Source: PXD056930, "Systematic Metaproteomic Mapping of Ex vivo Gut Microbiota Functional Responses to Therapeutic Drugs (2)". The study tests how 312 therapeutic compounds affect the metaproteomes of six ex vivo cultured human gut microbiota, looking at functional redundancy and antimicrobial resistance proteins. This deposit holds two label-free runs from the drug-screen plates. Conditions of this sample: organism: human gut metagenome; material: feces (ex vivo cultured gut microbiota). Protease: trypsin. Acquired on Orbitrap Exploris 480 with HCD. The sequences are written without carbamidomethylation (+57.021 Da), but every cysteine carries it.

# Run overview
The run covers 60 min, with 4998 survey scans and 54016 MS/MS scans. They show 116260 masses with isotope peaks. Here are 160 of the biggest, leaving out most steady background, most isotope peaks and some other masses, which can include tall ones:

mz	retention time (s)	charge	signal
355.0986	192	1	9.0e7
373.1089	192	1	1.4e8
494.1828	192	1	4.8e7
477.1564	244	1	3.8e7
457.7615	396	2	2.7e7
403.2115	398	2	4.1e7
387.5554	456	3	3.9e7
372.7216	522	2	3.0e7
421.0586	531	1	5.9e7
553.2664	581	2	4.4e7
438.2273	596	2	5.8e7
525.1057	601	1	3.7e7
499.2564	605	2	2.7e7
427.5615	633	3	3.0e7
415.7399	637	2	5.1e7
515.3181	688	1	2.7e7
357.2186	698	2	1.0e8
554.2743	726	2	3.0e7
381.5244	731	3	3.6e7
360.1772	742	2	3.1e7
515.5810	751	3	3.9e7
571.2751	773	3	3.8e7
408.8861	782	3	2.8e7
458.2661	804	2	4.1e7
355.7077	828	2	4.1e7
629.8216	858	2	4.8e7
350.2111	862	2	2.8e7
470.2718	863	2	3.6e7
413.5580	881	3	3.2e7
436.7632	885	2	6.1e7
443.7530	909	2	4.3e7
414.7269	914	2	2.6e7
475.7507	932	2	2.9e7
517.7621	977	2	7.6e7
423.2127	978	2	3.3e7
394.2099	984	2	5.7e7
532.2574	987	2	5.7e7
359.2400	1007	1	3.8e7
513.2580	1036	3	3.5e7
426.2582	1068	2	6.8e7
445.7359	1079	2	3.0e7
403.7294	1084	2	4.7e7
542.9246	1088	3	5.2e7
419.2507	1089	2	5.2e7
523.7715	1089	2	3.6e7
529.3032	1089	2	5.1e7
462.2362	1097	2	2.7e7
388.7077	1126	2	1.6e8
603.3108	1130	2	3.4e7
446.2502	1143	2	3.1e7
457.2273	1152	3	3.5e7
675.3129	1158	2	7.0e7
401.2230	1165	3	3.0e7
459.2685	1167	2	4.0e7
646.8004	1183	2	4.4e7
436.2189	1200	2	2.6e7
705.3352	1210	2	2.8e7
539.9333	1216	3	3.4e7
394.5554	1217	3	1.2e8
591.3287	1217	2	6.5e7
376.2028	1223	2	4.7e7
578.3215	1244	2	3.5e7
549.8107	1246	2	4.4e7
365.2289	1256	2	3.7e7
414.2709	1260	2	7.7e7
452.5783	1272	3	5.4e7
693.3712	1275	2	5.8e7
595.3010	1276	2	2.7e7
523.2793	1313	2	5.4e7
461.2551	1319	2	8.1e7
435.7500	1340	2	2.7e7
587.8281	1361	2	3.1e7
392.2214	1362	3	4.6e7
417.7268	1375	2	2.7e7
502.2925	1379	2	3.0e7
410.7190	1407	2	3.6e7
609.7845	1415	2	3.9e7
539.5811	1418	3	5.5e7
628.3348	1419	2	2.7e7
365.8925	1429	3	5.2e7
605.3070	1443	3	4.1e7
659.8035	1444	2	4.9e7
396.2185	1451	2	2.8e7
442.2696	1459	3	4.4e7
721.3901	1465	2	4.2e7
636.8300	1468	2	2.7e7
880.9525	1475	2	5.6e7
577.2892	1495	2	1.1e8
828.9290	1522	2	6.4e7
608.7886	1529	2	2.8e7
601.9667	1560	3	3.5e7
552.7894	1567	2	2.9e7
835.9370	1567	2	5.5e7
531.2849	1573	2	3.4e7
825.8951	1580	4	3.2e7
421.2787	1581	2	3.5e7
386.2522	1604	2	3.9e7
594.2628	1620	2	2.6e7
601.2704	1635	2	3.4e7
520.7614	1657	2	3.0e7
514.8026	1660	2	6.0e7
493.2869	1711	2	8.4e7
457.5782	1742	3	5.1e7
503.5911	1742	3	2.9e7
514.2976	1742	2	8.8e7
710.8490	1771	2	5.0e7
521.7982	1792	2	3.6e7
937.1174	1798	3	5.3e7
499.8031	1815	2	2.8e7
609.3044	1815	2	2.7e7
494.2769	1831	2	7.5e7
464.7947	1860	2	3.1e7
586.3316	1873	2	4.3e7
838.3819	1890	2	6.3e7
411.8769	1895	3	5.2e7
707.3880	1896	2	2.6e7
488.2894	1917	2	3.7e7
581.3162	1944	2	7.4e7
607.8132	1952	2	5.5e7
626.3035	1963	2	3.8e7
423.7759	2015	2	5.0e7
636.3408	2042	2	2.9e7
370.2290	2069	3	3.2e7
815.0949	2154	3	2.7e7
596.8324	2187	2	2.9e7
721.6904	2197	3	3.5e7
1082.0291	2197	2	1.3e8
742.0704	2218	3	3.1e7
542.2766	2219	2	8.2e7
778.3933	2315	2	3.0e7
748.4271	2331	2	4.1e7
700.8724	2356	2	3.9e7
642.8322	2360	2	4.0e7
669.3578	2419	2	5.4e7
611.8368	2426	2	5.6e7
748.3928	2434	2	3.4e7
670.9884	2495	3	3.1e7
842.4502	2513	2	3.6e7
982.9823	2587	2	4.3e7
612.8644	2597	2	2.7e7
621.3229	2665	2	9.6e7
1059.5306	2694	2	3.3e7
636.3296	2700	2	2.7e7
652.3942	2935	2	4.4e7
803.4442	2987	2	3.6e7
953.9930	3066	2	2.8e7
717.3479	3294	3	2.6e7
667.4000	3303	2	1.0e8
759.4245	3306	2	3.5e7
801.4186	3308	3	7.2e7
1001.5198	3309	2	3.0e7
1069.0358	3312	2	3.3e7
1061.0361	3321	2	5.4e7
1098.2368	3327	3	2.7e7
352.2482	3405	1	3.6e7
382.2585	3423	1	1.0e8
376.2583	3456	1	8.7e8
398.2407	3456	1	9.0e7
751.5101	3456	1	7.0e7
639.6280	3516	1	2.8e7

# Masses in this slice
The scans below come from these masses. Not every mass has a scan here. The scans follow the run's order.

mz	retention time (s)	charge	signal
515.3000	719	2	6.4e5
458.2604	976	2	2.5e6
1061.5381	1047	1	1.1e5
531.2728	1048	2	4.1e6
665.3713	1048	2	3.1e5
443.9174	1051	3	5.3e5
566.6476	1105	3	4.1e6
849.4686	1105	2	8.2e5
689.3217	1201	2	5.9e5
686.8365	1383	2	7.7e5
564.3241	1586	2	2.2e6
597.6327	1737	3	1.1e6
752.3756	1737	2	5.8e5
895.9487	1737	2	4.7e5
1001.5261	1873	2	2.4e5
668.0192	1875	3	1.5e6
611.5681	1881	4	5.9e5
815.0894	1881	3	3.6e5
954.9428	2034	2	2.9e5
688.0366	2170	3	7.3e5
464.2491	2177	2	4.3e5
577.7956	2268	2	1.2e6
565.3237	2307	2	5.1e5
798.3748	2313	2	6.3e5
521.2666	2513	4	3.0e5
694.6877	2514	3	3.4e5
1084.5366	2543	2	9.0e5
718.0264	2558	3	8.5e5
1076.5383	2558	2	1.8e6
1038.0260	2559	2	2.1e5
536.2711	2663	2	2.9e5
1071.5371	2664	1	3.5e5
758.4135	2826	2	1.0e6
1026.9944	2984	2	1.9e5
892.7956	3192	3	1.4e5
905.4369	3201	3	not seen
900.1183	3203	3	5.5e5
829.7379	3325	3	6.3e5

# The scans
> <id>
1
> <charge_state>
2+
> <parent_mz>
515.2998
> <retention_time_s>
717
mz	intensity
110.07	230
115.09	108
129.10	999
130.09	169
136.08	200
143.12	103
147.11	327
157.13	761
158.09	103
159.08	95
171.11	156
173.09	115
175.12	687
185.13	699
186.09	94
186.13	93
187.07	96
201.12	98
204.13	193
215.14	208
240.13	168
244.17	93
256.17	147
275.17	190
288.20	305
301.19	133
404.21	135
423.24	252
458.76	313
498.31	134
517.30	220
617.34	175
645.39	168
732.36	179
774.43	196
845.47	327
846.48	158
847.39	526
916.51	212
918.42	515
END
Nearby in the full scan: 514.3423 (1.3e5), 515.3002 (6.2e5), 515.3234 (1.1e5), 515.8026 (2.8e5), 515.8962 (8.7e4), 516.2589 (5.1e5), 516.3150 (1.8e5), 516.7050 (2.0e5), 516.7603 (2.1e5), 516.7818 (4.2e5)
Interpreted peaks:
| m/z | ion |
|---|---|
| 129.10 | y1-H2O |
| 130.09 | y1-NH3 |
| 147.11 | y1 |
| 157.13 | a2 |
| 185.13 | b2 |
| 204.13 | y2 |
| 256.17 | b3 |
| 275.17 | y3 |
| 404.21 | y4 |
| 423.24 | y8 2+ |
| 458.76 | y9 2+ |
| 517.30 | y5 |
| 645.39 | y6 |
| 774.43 | y7 |
| 845.47 | y8 |
| 916.51 | y9 |
Ranked matches:
#1 LAAEKIEAGK	99%
Probably mixed in: IADDQNSLR (2+, m/z 516.26): y1 175.12, y2 288.20, y5 617.34, y6 732.36, y7 847.39, y8 918.42

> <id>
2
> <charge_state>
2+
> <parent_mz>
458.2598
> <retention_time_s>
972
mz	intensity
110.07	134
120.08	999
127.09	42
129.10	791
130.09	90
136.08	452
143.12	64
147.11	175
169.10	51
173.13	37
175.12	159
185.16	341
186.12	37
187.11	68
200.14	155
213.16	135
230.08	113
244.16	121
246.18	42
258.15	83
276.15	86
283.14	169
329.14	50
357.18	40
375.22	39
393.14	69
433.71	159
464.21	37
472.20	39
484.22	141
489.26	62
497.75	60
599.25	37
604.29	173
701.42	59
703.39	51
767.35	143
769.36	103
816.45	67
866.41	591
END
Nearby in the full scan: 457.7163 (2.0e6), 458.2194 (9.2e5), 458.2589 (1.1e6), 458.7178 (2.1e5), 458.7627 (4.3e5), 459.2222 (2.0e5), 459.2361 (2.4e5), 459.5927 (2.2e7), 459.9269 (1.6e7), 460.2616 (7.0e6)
Interpreted peaks:
| m/z | ion |
|---|---|
| 129.10 | y1-H2O |
| 130.09 | y1-NH3 |
| 147.11 | y1 |
| 187.11 | a2 |
| 246.18 | y2 |
| 472.20 | b5 |
| 701.42 | y7 |
| 816.45 | y8 |
Ranked matches:
#1 VDGAEVVVK	90%

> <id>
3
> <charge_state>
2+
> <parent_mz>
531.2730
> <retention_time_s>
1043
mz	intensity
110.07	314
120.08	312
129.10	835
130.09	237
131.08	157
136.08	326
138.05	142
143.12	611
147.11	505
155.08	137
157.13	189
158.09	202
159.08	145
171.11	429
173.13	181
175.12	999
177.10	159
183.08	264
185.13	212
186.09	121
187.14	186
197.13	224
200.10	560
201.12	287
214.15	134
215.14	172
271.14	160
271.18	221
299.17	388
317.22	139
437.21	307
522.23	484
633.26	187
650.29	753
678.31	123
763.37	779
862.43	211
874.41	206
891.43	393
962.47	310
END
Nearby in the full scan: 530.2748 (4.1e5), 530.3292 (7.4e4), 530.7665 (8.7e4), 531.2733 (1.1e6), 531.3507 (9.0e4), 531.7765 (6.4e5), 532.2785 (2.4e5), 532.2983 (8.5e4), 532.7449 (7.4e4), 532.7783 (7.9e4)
Interpreted peaks:
| m/z | ion |
|---|---|
| 143.12 | a2 |
| 158.09 | y1-NH3 |
| 171.11 | b2 |
| 175.12 | y1 |
| 200.10 | internal-AQ |
| 271.18 | a3 |
| 299.17 | b3 |
| 437.21 | y7-H2O 2+ |
| 522.23 | y4 |
| 633.26 | y5-NH3 |
| 650.29 | y5 |
| 763.37 | y6 |
| 874.41 | y7-NH3 |
| 891.43 | y7 |
| 962.47 | y8 |
Ranked matches:
#1 VAQIQSMER	99%

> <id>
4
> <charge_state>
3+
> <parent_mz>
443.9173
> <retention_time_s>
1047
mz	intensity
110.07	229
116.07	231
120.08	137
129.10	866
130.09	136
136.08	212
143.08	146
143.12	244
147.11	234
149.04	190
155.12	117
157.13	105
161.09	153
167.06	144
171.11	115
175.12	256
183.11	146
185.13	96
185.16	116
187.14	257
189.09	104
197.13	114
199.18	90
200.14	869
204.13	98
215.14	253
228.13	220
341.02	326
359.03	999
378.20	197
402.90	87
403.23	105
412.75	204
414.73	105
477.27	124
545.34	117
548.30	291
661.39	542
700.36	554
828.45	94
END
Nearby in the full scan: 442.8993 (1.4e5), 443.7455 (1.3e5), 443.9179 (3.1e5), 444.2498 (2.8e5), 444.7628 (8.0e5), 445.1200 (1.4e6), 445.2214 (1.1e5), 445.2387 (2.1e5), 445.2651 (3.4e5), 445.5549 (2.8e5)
Interpreted peaks:
| m/z | ion |
|---|---|
| 161.09 | a2 |
| 175.12 | y1 |
| 189.09 | b2 |
| 403.23 | y3 |
| 414.73 | y7 2+ |
| 700.36 | y6 |
| 828.45 | y7 |
Ranked matches:
#1 STTLVKPAEVER	90%

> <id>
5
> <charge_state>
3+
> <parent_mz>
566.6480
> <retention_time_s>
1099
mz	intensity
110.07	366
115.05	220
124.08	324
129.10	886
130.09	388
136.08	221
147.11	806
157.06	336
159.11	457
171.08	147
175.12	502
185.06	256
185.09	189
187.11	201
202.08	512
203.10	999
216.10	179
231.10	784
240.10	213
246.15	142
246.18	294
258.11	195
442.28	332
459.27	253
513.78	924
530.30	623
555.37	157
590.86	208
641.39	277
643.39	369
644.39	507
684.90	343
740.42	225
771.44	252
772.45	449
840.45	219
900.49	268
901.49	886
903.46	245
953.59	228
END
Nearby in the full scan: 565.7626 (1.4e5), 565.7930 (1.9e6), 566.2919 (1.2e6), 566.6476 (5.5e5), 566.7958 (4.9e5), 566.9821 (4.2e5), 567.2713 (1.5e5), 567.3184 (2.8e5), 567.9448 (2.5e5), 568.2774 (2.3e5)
Interpreted peaks:
| m/z | ion |
|---|---|
| 129.10 | y1-H2O |
| 130.09 | y1-NH3 |
| 147.11 | y1 |
| 185.06 | b2-NH3 |
| 202.08 | b2 |
| 246.18 | y2 |
| 590.86 | y10 2+ |
| 641.39 | y11 2+ |
| 684.90 | y12 2+ |
| 740.42 | y13-NH3 2+ |
| 953.59 | y8 |
Ranked matches:
#1 SNQSTNINQRPIVVK	99%

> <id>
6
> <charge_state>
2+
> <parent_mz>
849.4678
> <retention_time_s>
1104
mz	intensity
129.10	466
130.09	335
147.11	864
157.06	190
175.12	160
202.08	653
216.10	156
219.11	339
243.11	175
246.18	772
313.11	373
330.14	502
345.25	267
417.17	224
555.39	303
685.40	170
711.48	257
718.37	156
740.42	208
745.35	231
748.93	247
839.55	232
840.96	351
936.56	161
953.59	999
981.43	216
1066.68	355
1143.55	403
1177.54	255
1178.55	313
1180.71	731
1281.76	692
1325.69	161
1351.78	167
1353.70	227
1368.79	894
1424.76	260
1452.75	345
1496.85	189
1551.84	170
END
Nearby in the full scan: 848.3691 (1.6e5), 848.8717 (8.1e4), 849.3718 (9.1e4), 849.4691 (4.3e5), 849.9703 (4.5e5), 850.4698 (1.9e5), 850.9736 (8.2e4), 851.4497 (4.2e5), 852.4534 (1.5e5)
The same neutral mass as scan 5, in a different charge state and at about the same time. Recurring here: that scan's b2, y1, y2 and y8.
Interpreted peaks:
| m/z | ion |
|---|---|
| 129.10 | y1-H2O |
| 130.09 | y1-NH3 |
| 147.11 | y1 |
| 202.08 | b2 |
| 216.10 | internal-QS |
| 243.11 | internal-NQ |
| 246.18 | y2 |
| 313.11 | b3-NH3 |
| 330.14 | b3 |
| 345.25 | y3 |
| 417.17 | b4 |
| 555.39 | y5 |
| 718.37 | b13-NH3 2+ |
| 745.35 | b7 |
| 748.93 | y13 2+ |
| 839.55 | y7 |
| 840.96 | p-NH3 2+ |
| 936.56 | y8-NH3 |
| 953.59 | y8 |
| 1066.68 | y9 |
| 1143.55 | b10 |
| 1180.71 | y10 |
| 1281.76 | y11 |
| 1351.78 | y12-NH3 |
| 1368.79 | y12 |
| 1424.76 | a13 |
| 1452.75 | b13 |
| 1496.85 | y13 |
Ranked matches:
#1 SNQSTNINQRPIVVK	99%

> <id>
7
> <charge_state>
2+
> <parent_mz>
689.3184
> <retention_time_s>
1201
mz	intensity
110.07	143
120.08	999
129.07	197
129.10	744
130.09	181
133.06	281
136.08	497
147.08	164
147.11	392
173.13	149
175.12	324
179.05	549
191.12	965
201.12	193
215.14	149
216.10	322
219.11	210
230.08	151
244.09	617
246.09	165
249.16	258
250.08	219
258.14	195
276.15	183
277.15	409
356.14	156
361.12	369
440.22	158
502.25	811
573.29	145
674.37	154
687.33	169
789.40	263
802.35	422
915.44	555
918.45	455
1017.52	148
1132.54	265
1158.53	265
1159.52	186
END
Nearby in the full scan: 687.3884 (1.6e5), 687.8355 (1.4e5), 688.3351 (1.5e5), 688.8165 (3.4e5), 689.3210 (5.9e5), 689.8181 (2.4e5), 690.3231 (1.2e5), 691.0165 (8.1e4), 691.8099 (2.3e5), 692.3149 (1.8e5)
Interpreted peaks:
| m/z | ion |
|---|---|
| 129.10 | y1-H2O |
| 130.09 | y1-NH3 |
| 147.11 | y1 |
| 246.09 | b2 |
| 361.12 | b3 |
| 789.40 | y6 |
| 918.45 | y7 |
| 1017.52 | y8 |
| 1132.54 | y9 |
Ranked matches:
#1 MNDVEDIEERK	95%

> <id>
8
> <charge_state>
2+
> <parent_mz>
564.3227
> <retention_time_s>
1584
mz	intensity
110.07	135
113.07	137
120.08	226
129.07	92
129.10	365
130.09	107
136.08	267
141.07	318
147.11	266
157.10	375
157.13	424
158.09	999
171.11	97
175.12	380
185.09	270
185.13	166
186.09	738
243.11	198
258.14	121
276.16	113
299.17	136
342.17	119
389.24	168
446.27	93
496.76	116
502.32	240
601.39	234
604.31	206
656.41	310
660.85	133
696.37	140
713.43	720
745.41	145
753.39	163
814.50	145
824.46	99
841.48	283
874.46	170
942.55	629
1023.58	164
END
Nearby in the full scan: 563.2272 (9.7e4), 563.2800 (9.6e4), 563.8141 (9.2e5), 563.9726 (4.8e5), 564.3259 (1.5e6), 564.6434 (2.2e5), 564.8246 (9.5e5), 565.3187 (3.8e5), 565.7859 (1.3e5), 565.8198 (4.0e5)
Interpreted peaks:
| m/z | ion |
|---|---|
| 129.10 | y1-H2O |
| 130.09 | y1-NH3 |
| 147.11 | y1 |
| 158.09 | a2 |
| 186.09 | b2 |
| 243.11 | b3 |
| 258.14 | y2-H2O |
| 276.16 | y2 |
| 342.17 | internal-GANV |
| 389.24 | y3 |
| 502.32 | y4 |
| 601.39 | y5 |
| 814.50 | y7 |
Ranked matches:
#1 NAGANVVLLEK	99%

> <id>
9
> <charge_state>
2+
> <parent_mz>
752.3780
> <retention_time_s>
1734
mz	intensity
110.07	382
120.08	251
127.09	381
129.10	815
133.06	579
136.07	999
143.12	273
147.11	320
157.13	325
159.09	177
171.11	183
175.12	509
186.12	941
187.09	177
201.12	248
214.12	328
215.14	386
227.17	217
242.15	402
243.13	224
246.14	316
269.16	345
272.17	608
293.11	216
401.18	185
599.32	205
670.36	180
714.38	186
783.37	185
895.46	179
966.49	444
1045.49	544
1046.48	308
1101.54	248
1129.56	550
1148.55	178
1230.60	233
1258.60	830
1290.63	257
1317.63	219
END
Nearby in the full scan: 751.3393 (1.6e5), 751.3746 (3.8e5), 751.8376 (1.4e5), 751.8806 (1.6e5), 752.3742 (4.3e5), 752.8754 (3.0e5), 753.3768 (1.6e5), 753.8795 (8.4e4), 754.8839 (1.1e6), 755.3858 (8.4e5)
Interpreted peaks:
| m/z | ion |
|---|---|
| 133.06 | y1 |
| 136.07 | immonium Y |
| 186.12 | a2 |
| 214.12 | b2 |
| 246.14 | y2 |
| 401.18 | internal-RDE |
| 895.46 | b8 |
| 966.49 | b9 |
| 1129.56 | b10 |
| 1230.60 | a11 |
| 1258.60 | b11 |
| 1290.63 | y11 |
Ranked matches:
#1 NVPARDEIAYEIN	99%

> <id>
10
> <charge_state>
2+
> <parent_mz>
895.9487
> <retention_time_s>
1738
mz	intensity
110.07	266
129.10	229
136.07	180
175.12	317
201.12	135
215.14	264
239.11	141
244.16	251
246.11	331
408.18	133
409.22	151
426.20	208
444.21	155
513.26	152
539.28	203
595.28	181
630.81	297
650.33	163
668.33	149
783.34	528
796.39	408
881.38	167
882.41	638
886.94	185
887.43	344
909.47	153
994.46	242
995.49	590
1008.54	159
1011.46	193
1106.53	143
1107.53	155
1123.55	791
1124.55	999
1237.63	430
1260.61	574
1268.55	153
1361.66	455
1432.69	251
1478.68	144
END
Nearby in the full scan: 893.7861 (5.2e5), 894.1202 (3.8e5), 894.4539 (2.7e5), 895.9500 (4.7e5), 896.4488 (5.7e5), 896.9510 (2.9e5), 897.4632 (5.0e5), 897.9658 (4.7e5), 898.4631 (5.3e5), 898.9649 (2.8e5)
Interpreted peaks:
| m/z | ion |
|---|---|
| 110.07 | immonium H |
| 136.07 | immonium Y |
| 175.12 | y1 |
| 215.14 | internal-TL |
| 239.11 | internal-TH |
| 246.11 | b3 |
| 409.22 | y3 |
| 513.26 | b6-H2O |
| 595.28 | y5 |
| 630.81 | y11 2+ |
| 650.33 | b7-H2O |
| 668.33 | b7 |
| 783.34 | y7 |
| 796.39 | b8 |
| 882.41 | y8 |
| 886.94 | p-H2O 2+ |
| 887.43 | p-NH3 2+ |
| 909.47 | b9 |
| 995.49 | y9 |
| 1008.54 | b10 |
| 1106.53 | y10-NH3 |
| 1107.53 | y10-NH3 isotope |
| 1123.55 | y10 |
| 1124.55 | y10 isotope |
| 1260.61 | y11 |
| 1361.66 | y12 |
| 1432.69 | y13 |
Ranked matches:
#1 SGTLATHQIVGMGEAYR	99%

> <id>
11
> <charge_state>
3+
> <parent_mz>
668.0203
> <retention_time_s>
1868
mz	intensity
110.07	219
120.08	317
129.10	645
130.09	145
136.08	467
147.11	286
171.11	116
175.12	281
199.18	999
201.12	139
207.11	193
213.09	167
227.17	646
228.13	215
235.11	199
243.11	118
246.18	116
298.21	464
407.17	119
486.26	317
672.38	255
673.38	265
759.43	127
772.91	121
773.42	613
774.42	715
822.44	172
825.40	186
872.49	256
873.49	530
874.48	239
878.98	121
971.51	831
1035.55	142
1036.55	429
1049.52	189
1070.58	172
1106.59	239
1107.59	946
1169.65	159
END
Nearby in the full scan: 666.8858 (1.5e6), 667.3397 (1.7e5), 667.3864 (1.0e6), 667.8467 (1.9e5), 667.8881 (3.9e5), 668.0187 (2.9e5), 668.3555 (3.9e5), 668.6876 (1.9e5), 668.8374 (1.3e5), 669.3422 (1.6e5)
Interpreted peaks:
| m/z | ion |
|---|---|
| 120.08 | immonium F |
| 129.10 | y1-H2O |
| 130.09 | y1-NH3 |
| 147.11 | y1 |
| 228.13 | b2 |
| 246.18 | y2 |
| 298.21 | internal-VVV |
| 407.17 | internal-CFV |
| 486.26 | y9 2+ |
| 759.43 | y7 |
| 971.51 | y9 |
| 1070.58 | y10 |
| 1169.65 | y11 |
Ranked matches:
#1 LNQACFVVVPDANKAEVK	90%

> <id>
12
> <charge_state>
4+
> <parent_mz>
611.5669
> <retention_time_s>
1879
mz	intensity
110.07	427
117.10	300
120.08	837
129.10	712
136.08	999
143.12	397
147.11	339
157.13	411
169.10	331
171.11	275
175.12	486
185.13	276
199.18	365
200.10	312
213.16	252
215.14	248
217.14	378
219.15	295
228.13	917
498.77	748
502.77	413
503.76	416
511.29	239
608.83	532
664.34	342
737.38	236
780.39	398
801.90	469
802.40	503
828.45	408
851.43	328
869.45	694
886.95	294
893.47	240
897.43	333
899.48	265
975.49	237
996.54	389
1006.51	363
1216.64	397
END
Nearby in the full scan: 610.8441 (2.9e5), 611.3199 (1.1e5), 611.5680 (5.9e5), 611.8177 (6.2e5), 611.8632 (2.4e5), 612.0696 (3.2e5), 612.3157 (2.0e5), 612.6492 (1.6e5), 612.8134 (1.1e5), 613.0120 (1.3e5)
Interpreted peaks:
| m/z | ion |
|---|---|
| 110.07 | immonium H |
| 175.12 | y1 |
| 228.13 | b2 |
| 503.76 | y10 2+ |
| 608.83 | y12 2+ |
| 664.34 | y13-NH3 2+ |
| 737.38 | y14 2+ |
| 801.90 | y15 2+ |
| 802.40 | y15 2+ isotope |
| 851.43 | y16 2+ |
| 869.45 | y9 |
| 886.95 | y17 2+ |
| 1006.51 | y10 |
| 1216.64 | y12 |
Ranked matches:
#1 VQMLAQAVEEQPLHGGTGIAHTR	90%

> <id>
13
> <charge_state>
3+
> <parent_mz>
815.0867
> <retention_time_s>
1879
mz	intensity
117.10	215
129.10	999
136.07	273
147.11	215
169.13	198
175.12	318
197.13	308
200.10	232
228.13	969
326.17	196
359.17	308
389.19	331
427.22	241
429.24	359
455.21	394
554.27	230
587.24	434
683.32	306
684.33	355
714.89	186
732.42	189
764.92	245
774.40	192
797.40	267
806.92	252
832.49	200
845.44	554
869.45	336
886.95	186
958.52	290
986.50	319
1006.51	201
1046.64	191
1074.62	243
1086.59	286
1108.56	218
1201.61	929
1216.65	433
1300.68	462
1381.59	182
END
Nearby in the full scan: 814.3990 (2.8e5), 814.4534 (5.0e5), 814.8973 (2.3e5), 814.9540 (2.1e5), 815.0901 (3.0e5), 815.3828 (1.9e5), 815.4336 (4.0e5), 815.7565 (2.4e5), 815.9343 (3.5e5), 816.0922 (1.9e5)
The same neutral mass as scan 12, at another charge and at about the same time. The peaks in common include that scan's b2, y1, y9, y10, y12 and y17 2+.
Interpreted peaks:
| m/z | ion |
|---|---|
| 175.12 | y1 |
| 228.13 | b2 |
| 359.17 | b3 |
| 869.45 | y9 |
| 886.95 | y17 2+ |
| 986.50 | y19 2+ |
| 1006.51 | y10 |
| 1108.56 | y21 2+ |
| 1216.65 | y12 |
Ranked matches:
#1 VQMLAQAVEEQPLHGGTGIAHTR	90%

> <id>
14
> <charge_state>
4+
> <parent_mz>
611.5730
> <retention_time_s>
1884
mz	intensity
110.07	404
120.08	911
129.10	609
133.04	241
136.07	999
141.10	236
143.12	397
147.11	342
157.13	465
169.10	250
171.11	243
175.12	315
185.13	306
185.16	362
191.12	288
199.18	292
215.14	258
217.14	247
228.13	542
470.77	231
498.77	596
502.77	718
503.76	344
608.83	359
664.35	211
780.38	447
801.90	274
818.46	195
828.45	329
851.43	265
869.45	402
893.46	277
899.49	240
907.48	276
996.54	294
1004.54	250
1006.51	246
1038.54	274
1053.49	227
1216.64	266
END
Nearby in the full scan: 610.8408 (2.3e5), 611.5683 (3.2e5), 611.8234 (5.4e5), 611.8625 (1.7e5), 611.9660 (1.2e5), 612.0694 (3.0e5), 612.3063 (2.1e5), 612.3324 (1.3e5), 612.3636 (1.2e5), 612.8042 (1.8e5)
The same precursor as scan 12 and at about the same time. Recurring here: that scan's y1, y9, y10, y10 2+, y12, y12 2+, y15 2+ and y16 2+.
Interpreted peaks:
| m/z | ion |
|---|---|
| 110.07 | immonium H |
| 175.12 | y1 |
| 228.13 | b2 |
| 503.76 | y10 2+ |
| 608.83 | y12 2+ |
| 664.35 | y13-NH3 2+ |
| 801.90 | y15 2+ |
| 851.43 | y16 2+ |
| 869.45 | y9 |
| 1006.51 | y10 |
| 1216.64 | y12 |
Ranked matches:
#1 VQMLAQAVEEQPLHGGTGIAHTR	90%

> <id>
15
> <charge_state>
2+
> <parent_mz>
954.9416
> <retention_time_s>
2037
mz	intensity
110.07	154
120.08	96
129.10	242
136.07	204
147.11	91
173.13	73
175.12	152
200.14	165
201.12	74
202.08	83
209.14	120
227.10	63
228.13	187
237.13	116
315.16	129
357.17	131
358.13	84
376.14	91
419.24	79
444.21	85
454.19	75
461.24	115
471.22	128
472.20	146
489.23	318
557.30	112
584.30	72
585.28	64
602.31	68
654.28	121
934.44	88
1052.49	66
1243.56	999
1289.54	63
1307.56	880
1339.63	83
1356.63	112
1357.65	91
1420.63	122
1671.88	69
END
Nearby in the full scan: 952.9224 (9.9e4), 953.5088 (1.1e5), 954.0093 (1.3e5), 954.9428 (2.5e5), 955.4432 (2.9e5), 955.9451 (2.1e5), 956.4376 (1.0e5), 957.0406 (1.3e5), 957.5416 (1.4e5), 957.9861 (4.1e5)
Interpreted peaks:
| m/z | ion |
|---|---|
| 120.08 | immonium F |
| 175.12 | y1 |
| 200.14 | a2 |
| 228.13 | b2 |
| 357.17 | b3 |
Ranked matches:
#1 NIEVNGTFDECQDIVR	20%
#2 NSTSVAMAGTPLEDSETAK	10%
#3 anything else	70%

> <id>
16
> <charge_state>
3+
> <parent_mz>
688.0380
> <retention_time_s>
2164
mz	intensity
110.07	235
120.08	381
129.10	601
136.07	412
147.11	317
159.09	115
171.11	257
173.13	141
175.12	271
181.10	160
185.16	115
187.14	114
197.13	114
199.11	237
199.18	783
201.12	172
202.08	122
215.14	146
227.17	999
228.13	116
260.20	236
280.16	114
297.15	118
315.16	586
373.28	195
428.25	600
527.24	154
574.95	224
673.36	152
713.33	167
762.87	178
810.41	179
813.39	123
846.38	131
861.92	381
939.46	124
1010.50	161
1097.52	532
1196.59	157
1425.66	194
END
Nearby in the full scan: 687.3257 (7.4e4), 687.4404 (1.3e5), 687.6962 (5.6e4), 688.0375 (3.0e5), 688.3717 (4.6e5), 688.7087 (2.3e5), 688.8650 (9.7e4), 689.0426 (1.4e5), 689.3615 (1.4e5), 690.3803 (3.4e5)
Interpreted peaks:
| m/z | ion |
|---|---|
| 110.07 | immonium H |
| 175.12 | y1 |
| 199.18 | a2 |
| 227.17 | b2 |
| 713.33 | y11 2+ |
| 762.87 | y12 2+ |
| 813.39 | y13 2+ |
| 1425.66 | y11 |
Ranked matches:
#1 ILPLTVCKMHVLHCQGR	90%

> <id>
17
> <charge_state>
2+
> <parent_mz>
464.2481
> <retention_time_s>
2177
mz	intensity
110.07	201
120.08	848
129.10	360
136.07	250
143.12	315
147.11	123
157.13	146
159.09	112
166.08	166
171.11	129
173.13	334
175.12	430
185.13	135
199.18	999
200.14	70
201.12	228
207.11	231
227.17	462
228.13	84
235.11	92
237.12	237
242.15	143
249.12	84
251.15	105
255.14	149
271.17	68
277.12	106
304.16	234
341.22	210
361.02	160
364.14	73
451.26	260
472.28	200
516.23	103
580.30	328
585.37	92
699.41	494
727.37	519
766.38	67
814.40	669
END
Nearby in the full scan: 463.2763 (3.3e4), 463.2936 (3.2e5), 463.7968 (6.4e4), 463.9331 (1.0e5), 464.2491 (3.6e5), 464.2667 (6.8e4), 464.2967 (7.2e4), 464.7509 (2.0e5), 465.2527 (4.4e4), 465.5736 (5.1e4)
Interpreted peaks:
| m/z | ion |
|---|---|
| 120.08 | immonium F |
| 136.07 | immonium Y |
| 173.13 | a2 |
| 175.12 | y1 |
| 201.12 | b2 |
| 271.17 | y2-NH3 |
| 364.14 | internal-SFE |
| 451.26 | y3 |
| 580.30 | y4 |
| 727.37 | y5 |
| 814.40 | y6 |
Ranked matches:
#1 LSFEYLR	95%

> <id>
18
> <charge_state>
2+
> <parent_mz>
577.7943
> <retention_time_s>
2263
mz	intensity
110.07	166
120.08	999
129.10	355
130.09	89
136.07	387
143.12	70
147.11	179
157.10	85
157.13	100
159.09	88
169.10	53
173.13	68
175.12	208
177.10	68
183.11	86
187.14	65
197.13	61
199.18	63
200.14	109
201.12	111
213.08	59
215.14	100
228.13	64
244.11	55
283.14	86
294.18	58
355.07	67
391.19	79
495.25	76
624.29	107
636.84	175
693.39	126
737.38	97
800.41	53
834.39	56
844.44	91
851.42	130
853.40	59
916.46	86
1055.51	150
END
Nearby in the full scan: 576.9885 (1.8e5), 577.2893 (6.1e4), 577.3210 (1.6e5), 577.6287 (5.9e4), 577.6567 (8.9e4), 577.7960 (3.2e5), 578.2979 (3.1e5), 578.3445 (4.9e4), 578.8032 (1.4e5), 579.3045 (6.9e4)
Interpreted peaks:
| m/z | ion |
|---|---|
| 120.08 | immonium F |
| 129.10 | a2 |
| 130.09 | y1-NH3 |
| 147.11 | y1 |
| 157.10 | b2 |
| 200.14 | internal-NL-CO |
| 228.13 | internal-NL |
| 294.18 | y2 |
| 495.25 | y4 |
| 624.29 | y5 |
| 737.38 | y6 |
| 834.39 | y7-NH3 |
| 851.42 | y7 |
| 1055.51 | y9 |
Ranked matches:
#1 VGFNLENSFK	99%

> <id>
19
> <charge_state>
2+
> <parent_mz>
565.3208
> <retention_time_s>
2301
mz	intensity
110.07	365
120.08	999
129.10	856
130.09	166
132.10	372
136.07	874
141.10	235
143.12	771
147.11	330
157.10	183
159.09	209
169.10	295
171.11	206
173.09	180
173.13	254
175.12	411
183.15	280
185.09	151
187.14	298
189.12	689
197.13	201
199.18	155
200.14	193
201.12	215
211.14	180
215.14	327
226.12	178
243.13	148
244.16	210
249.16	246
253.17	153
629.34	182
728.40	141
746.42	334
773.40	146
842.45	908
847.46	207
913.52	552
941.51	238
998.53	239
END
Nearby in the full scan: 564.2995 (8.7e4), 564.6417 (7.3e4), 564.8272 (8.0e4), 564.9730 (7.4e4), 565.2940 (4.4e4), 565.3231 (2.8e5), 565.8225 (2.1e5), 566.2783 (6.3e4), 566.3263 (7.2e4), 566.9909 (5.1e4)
Interpreted peaks:
| m/z | ion |
|---|---|
| 120.08 | immonium F |
| 132.10 | y1 |
| 171.11 | y2-H2O |
| 189.12 | y2 |
| 253.17 | b2-NH3 |
| 629.34 | b5 |
| 728.40 | b6 |
| 842.45 | b8 |
| 913.52 | a9 |
| 941.51 | b9 |
| 998.53 | b10 |
Ranked matches:
#1 IRPDFVGGVGI	99%

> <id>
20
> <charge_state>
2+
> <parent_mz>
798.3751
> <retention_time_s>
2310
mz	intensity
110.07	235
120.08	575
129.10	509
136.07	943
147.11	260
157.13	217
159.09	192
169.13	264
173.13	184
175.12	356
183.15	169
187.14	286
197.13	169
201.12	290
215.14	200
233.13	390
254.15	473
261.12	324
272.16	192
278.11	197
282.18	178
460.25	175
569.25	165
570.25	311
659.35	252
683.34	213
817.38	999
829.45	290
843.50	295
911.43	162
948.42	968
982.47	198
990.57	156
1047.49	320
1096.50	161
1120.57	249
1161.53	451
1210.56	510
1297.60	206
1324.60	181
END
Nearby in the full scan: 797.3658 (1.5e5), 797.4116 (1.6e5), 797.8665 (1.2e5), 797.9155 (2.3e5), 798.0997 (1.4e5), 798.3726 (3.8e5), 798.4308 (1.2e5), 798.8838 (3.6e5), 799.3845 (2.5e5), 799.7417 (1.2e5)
Interpreted peaks:
| m/z | ion |
|---|---|
| 136.07 | immonium Y |
| 175.12 | y1 |
| 254.15 | b3-H2O |
| 272.16 | b3 |
| 460.25 | y4 |
| 817.38 | y7 |
| 948.42 | y8 |
| 1047.49 | y9 |
| 1161.53 | y10 |
| 1324.60 | y11 |
Ranked matches:
#1 ASLYNVMPMEGVER	90%

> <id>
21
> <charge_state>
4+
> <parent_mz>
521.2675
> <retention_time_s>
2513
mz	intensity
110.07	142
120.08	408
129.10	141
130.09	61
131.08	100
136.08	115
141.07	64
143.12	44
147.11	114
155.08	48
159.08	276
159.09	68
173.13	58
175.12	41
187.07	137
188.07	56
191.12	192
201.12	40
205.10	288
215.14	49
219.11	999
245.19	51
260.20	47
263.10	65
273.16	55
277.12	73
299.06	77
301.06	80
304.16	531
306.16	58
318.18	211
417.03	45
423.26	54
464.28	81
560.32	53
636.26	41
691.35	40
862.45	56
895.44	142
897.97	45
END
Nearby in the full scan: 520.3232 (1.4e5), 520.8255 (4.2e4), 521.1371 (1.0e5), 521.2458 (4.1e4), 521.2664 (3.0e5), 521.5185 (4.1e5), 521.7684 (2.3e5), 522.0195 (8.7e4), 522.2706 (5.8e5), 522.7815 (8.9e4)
Interpreted peaks:
| m/z | ion |
|---|---|
| 110.07 | immonium H |
| 120.08 | immonium F |
| 129.10 | y1-H2O |
| 130.09 | y1-NH3 |
| 131.08 | a2 |
| 136.08 | immonium Y |
| 141.07 | b2-H2O |
| 147.11 | y1 |
| 159.08 | b2 |
| 260.20 | y2 |
| 304.16 | internal-VGF |
| 423.26 | y3 |
| 560.32 | y4 |
| 691.35 | y5 |
| 862.45 | y14 2+ |
| 895.44 | y7 |
| 897.97 | y15 2+ |
Ranked matches:
#1 TGEAFERPVTVGFMHYLK	99%

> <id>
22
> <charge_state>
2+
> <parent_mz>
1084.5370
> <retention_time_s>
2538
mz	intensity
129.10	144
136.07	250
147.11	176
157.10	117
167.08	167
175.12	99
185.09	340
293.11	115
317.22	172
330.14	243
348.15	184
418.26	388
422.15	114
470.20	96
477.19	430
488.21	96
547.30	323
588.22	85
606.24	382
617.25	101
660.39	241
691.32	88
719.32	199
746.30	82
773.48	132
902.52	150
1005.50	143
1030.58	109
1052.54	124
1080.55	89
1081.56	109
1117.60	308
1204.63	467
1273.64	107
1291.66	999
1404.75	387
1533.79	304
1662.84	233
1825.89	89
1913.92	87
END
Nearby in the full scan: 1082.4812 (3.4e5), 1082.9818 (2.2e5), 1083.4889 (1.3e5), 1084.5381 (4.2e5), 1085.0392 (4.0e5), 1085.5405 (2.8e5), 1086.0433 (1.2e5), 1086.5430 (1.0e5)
Interpreted peaks:
| m/z | ion |
|---|---|
| 129.10 | y1-H2O |
| 136.07 | immonium Y |
| 147.11 | y1 |
| 157.10 | internal-AP(+15.99)-CO |
| 185.09 | internal-AP(+15.99) |
| 293.11 | internal-YE |
| 317.22 | y3 |
| 418.26 | y4 |
| 422.15 | internal-YEE |
| 488.21 | b5-H2O |
| 547.30 | y5 |
| 617.25 | b6-H2O |
| 660.39 | y6 |
| 746.30 | b7-H2O |
| 773.48 | y7 |
| 902.52 | y8 |
| 1030.58 | y9 |
| 1117.60 | y10 |
| 1204.63 | y11 |
| 1273.64 | y12-H2O |
| 1291.66 | y12 |
| 1404.75 | y13 |
| 1533.79 | y14 |
| 1662.84 | y15 |
| 1825.89 | y16 |
Ranked matches:
#1 AAP(+15.99)SYEELSSSQELLETGIK	50%
#2 anything else	50%

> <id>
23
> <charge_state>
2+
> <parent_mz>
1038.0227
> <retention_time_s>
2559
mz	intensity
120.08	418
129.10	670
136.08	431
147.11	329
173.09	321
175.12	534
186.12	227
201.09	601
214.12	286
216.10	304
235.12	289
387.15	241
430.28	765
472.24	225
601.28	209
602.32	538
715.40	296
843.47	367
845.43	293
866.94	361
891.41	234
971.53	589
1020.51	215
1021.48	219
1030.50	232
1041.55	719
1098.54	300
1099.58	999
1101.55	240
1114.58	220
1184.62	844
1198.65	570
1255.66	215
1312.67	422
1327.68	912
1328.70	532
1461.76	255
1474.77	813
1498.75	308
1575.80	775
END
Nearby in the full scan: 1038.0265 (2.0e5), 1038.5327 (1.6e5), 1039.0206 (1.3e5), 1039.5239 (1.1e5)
Interpreted peaks:
| m/z | ion |
|---|---|
| 120.08 | immonium F |
| 173.09 | a2 |
| 175.12 | y1 |
| 201.09 | b2 |
| 387.15 | b4 |
| 430.28 | y4 |
| 601.28 | b6 |
| 602.32 | y6 |
| 715.40 | y7 |
| 843.47 | y8 |
| 971.53 | y9 |
| 1099.58 | y10 |
| 1198.65 | y11 |
| 1327.68 | y12 |
| 1474.77 | y13 |
| 1575.80 | y14 |
Ranked matches:
#1 AEEGLTFEVQQQLGDGVVR	99%

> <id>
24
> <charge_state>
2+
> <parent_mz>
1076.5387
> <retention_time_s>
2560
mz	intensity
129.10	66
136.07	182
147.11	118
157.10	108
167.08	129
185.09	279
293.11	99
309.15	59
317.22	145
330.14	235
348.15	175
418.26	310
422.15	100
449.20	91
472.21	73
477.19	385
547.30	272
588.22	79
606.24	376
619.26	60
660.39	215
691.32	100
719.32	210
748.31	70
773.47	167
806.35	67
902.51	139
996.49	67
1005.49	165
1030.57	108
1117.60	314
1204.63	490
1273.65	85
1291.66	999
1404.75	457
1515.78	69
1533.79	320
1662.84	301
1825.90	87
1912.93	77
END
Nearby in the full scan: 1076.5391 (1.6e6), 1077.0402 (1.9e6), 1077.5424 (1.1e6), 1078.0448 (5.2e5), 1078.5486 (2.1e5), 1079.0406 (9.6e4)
Interpreted peaks:
| m/z | ion |
|---|---|
| 129.10 | y1-H2O |
| 136.07 | immonium Y |
| 147.11 | y1 |
| 157.10 | internal-PS-CO |
| 167.08 | internal-PS-H2O |
| 185.09 | internal-PS |
| 293.11 | internal-YE |
| 309.15 | b4-H2O |
| 317.22 | y3 |
| 330.14 | internal-PSY-H2O |
| 348.15 | internal-PSY |
| 418.26 | y4 |
| 422.15 | internal-YEE |
| 472.21 | b5-H2O |
| 477.19 | internal-PSYE |
| 547.30 | y5 |
| 606.24 | internal-PSYEE |
| 619.26 | b6 |
| 660.39 | y6 |
| 719.32 | internal-PSYEEL |
| 748.31 | b7 |
| 773.47 | y7 |
| 902.51 | y8 |
| 996.49 | y18-H2O 2+ |
| 1005.49 | y18 2+ |
| 1030.57 | y9 |
| 1117.60 | y10 |
| 1204.63 | y11 |
| 1273.65 | y12-H2O |
| 1291.66 | y12 |
| 1404.75 | y13 |
| 1515.78 | y14-H2O |
| 1533.79 | y14 |
| 1662.84 | y15 |
| 1825.90 | y16 |
| 1912.93 | y17 |
Ranked matches:
#1 AAPSYEELSSSQELLETGIK	99%

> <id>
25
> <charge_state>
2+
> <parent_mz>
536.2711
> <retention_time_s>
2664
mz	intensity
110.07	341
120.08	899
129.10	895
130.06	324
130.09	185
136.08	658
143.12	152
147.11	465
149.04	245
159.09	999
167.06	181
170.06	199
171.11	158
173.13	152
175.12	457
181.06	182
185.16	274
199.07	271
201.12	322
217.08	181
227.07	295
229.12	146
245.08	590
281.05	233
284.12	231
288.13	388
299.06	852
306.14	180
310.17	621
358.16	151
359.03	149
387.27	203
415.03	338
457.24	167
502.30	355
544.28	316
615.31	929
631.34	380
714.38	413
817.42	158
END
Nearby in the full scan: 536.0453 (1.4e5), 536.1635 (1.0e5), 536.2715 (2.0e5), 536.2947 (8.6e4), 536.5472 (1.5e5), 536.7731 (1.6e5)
Interpreted peaks:
| m/z | ion |
|---|---|
| 120.08 | immonium F |
| 129.10 | y1-H2O |
| 130.09 | y1-NH3 |
| 136.08 | immonium Y |
| 143.12 | internal-VA-CO |
| 147.11 | y1 |
| 171.11 | internal-VA |
| 201.12 | internal-DL-CO |
| 217.08 | a2 |
| 227.07 | b2-H2O |
| 229.12 | internal-DL |
| 245.08 | b2 |
| 288.13 | internal-ASF-H2O |
| 306.14 | internal-ASF |
| 310.17 | y2 |
| 358.16 | b3 |
| 544.28 | y4 |
| 615.31 | y5 |
| 714.38 | y6 |
Ranked matches:
#1 EDLVASFYK	99%

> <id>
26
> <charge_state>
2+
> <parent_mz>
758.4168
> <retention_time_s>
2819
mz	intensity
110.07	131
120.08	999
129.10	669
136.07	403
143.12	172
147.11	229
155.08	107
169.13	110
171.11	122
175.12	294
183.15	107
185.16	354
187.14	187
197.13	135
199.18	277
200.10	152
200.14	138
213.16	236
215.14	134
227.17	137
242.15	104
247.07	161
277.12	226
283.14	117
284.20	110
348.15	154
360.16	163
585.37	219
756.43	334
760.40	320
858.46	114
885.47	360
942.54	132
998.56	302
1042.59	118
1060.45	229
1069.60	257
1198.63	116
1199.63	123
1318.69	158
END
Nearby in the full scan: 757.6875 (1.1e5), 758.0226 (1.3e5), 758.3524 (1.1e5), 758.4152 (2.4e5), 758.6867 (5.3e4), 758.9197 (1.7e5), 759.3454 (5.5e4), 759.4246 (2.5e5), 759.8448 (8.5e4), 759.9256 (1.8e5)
Interpreted peaks:
| m/z | ion |
|---|---|
| 120.08 | immonium F |
| 143.12 | a2 |
| 171.11 | b2 |
| 175.12 | y1 |
| 348.15 | internal-FEA |
| 585.37 | y5 |
| 756.43 | y7 |
| 885.47 | y8 |
| 998.56 | y9 |
| 1069.60 | y10 |
| 1198.63 | y11 |
| 1199.63 | y11 isotope |
Ranked matches:
#1 GLFEALEGNPVTIR	90%

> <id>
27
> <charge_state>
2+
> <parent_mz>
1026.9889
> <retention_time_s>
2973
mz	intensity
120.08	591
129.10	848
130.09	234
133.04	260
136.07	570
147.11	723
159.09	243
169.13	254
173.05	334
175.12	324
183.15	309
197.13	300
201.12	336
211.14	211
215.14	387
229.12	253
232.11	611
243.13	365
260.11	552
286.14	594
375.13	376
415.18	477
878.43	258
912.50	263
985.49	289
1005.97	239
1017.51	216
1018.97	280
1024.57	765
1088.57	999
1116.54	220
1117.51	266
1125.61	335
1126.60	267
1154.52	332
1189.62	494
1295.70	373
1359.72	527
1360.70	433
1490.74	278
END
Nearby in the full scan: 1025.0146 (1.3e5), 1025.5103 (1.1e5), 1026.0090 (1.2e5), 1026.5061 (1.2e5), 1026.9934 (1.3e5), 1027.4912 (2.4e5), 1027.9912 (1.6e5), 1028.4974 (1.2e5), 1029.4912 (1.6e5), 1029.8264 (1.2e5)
Interpreted peaks: none
Ranked matches: no peptide assigned

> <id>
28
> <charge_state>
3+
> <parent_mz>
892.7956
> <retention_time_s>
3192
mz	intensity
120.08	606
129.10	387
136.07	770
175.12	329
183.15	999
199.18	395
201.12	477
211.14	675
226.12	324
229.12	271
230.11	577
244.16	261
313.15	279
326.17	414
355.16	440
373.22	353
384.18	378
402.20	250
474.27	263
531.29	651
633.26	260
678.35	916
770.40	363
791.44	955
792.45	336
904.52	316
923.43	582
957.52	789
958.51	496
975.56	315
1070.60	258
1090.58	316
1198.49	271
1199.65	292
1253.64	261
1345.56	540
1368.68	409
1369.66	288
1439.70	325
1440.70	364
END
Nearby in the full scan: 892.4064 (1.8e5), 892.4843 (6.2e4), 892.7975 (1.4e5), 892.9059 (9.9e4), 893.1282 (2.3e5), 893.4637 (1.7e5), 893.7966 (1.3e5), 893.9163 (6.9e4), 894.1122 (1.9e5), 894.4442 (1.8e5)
Interpreted peaks:
| m/z | ion |
|---|---|
| 120.08 | immonium F |
| 136.07 | immonium Y |
| 175.12 | y1 |
| 226.12 | internal-PQ |
| 230.11 | b2 |
| 313.15 | b3-H2O |
| 355.16 | internal-PQE |
| 373.22 | y3 |
| 384.18 | b4-H2O |
| 402.20 | b4 |
| 474.27 | y4 |
| 531.29 | y5 |
| 678.35 | y6 |
| 770.40 | b8 |
| 791.44 | y7 |
| 904.52 | y8 |
| 975.56 | y9 |
| 1090.58 | y10 |
| 1253.64 | y11 |
| 1368.68 | y12 |
| 1439.70 | y13 |
| 1440.70 | y13 isotope |
Ranked matches:
#1 TQTAPVATPQELADYDAIIFGTPTR	90%

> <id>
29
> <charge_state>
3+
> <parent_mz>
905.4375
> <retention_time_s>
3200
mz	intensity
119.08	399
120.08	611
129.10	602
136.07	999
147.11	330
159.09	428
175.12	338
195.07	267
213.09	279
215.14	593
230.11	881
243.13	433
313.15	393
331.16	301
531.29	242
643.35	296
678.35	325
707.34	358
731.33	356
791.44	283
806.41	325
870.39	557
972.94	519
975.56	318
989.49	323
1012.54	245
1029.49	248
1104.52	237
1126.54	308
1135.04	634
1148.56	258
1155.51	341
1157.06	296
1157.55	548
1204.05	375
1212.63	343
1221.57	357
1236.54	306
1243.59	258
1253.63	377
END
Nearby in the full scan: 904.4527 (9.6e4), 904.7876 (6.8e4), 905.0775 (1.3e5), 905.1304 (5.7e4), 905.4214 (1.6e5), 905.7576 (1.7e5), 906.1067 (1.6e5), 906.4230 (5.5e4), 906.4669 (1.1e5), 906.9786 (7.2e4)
Interpreted peaks:
| m/z | ion |
|---|---|
| 120.08 | immonium F |
| 136.07 | immonium Y |
| 175.12 | y1 |
| 213.09 | b2-NH3 |
| 230.11 | b2 |
| 313.15 | b3-H2O |
| 331.16 | b3 |
| 531.29 | y5 |
| 678.35 | y6 |
| 791.44 | y7 |
| 972.94 | y17 2+ |
| 975.56 | y9 |
| 1148.56 | y21-NH3 2+ |
| 1157.06 | y21 2+ |
| 1253.63 | y11 |
Ranked matches:
#1 TQTAPVATPQELADYDAIIFGTPTR + a calcium ion in place of two protons (+37.947 Da) (site open)	40%
#2 anything else	60%

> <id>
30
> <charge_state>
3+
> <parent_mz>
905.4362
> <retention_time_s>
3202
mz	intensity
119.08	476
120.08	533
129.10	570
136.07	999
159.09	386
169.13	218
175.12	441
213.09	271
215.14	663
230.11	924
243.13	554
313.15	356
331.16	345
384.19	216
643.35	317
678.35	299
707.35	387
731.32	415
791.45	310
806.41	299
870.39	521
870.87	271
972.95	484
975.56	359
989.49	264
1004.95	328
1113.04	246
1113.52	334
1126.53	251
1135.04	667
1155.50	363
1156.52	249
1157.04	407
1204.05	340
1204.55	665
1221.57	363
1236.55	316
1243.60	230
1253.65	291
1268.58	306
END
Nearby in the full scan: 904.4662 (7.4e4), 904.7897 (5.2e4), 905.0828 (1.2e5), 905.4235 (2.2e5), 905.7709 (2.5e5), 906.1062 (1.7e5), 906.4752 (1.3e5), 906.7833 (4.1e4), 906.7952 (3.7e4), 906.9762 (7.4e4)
Interpreted peaks:
| m/z | ion |
|---|---|
| 120.08 | immonium F |
| 136.07 | immonium Y |
| 175.12 | y1 |
| 213.09 | b2-NH3 |
| 230.11 | b2 |
| 313.15 | b3-H2O |
| 331.16 | b3 |
| 384.19 | b4-H2O |
| 678.35 | y6 |
| 791.45 | y7 |
| 972.95 | y17 2+ |
| 975.56 | y9 |
| 1157.04 | y21 2+ |
| 1253.65 | y11 |
Ranked matches:
#1 TQTAPVATPQELADYDAIIFGTPTR and a calcium ion in place of two protons (+37.947 Da), position not fixed by the fragments	40%
#2 anything else	60%

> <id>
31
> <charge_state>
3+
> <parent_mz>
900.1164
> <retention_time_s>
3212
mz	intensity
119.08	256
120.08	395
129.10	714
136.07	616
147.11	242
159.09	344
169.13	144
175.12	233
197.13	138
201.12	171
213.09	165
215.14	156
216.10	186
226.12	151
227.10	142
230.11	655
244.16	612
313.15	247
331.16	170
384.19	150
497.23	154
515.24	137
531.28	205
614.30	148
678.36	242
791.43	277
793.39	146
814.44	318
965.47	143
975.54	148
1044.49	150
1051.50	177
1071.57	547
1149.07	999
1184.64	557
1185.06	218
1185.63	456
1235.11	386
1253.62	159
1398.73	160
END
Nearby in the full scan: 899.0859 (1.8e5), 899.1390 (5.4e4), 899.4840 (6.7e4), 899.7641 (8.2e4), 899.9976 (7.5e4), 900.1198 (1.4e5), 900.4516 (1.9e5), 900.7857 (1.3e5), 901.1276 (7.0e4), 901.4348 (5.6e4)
Interpreted peaks:
| m/z | ion |
|---|---|
| 120.08 | immonium F |
| 136.07 | immonium Y |
| 169.13 | internal-PV-CO |
| 175.12 | y1 |
| 197.13 | internal-PV |
| 213.09 | b2-NH3 |
| 226.12 | internal-PQ |
| 230.11 | b2 |
| 313.15 | b3-H2O |
| 331.16 | b3 |
| 384.19 | b4-H2O |
| 531.28 | y5 |
| 678.36 | y6 |
| 791.43 | y7 |
| 975.54 | y9 |
| 1149.07 | y21 2+ |
| 1235.11 | y23 2+ |
Ranked matches:
#1 TQTAPVATPQELADYDAIIFGTPTR plus a sodium ion in place of a proton (+21.982 Da), site not determined	40%
#2 anything else	60%

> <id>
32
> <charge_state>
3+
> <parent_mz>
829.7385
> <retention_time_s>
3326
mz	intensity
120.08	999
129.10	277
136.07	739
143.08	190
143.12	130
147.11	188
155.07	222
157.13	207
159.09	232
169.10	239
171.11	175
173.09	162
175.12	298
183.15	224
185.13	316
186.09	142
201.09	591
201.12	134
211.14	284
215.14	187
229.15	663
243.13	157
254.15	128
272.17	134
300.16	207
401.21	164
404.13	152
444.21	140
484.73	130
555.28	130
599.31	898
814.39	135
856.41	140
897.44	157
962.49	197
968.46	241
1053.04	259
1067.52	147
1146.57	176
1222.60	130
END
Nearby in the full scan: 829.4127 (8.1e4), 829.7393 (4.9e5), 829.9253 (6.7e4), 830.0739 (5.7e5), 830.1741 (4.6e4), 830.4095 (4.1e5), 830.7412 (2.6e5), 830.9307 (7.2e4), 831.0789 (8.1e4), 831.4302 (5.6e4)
Interpreted peaks:
| m/z | ion |
|---|---|
| 120.08 | immonium F |
| 129.10 | a2 |
| 201.09 | y2-H2O |
| 444.21 | b5 |
| 897.44 | b9 |
| 968.46 | b10 |
| 1067.52 | b11 |
| 1222.60 | b13-NH3 |
Ranked matches:
#1 VGTGEPVEQAVATFVENANAAAAAEA	60%
#2 anything else	40%

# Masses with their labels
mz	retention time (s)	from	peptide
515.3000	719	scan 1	LAAEKIEAGK
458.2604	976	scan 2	VDGAEVVVK
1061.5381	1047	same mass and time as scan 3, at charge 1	VAQIQSMER
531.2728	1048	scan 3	VAQIQSMER
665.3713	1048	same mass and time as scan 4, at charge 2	STTLVKPAEVER
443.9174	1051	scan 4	STTLVKPAEVER
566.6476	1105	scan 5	SNQSTNINQRPIVVK
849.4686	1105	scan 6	SNQSTNINQRPIVVK
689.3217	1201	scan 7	MNDVEDIEERK
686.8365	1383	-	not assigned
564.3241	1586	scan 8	NAGANVVLLEK
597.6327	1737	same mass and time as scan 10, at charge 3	SGTLATHQIVGMGEAYR
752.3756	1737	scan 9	NVPARDEIAYEIN
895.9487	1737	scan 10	SGTLATHQIVGMGEAYR
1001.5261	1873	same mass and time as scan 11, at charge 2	LNQACFVVVPDANKAEVK
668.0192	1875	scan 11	LNQACFVVVPDANKAEVK
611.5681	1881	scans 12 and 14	VQMLAQAVEEQPLHGGTGIAHTR
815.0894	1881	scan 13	VQMLAQAVEEQPLHGGTGIAHTR
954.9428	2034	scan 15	NIEVNGTFDECQDIVR (only a guess)
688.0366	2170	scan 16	ILPLTVCKMHVLHCQGR
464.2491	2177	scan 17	LSFEYLR
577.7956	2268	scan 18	VGFNLENSFK
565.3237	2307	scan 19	IRPDFVGGVGI
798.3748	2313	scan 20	ASLYNVMPMEGVER
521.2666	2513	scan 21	TGEAFERPVTVGFMHYLK
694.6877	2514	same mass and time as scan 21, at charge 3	TGEAFERPVTVGFMHYLK
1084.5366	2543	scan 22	AAP(+15.99)SYEELSSSQELLETGIK (uncertain)
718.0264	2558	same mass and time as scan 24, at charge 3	AAPSYEELSSSQELLETGIK
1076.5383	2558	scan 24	AAPSYEELSSSQELLETGIK
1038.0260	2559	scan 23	AEEGLTFEVQQQLGDGVVR
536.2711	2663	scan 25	EDLVASFYK
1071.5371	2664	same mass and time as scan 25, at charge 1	EDLVASFYK
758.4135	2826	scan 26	GLFEALEGNPVTIR
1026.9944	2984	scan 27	not assigned
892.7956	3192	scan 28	TQTAPVATPQELADYDAIIFGTPTR
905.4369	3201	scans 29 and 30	TQTAPVATPQELADYDAIIFGTPTR with a calcium ion in place of two protons (+37.947 Da); the site is not settled (only a guess)
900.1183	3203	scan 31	TQTAPVATPQELADYDAIIFGTPTR with a sodium ion in place of a proton (+21.982 Da) (unlocalised) (only a guess)
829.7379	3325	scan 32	VGTGEPVEQAVATFVENANAAAAAEA (uncertain)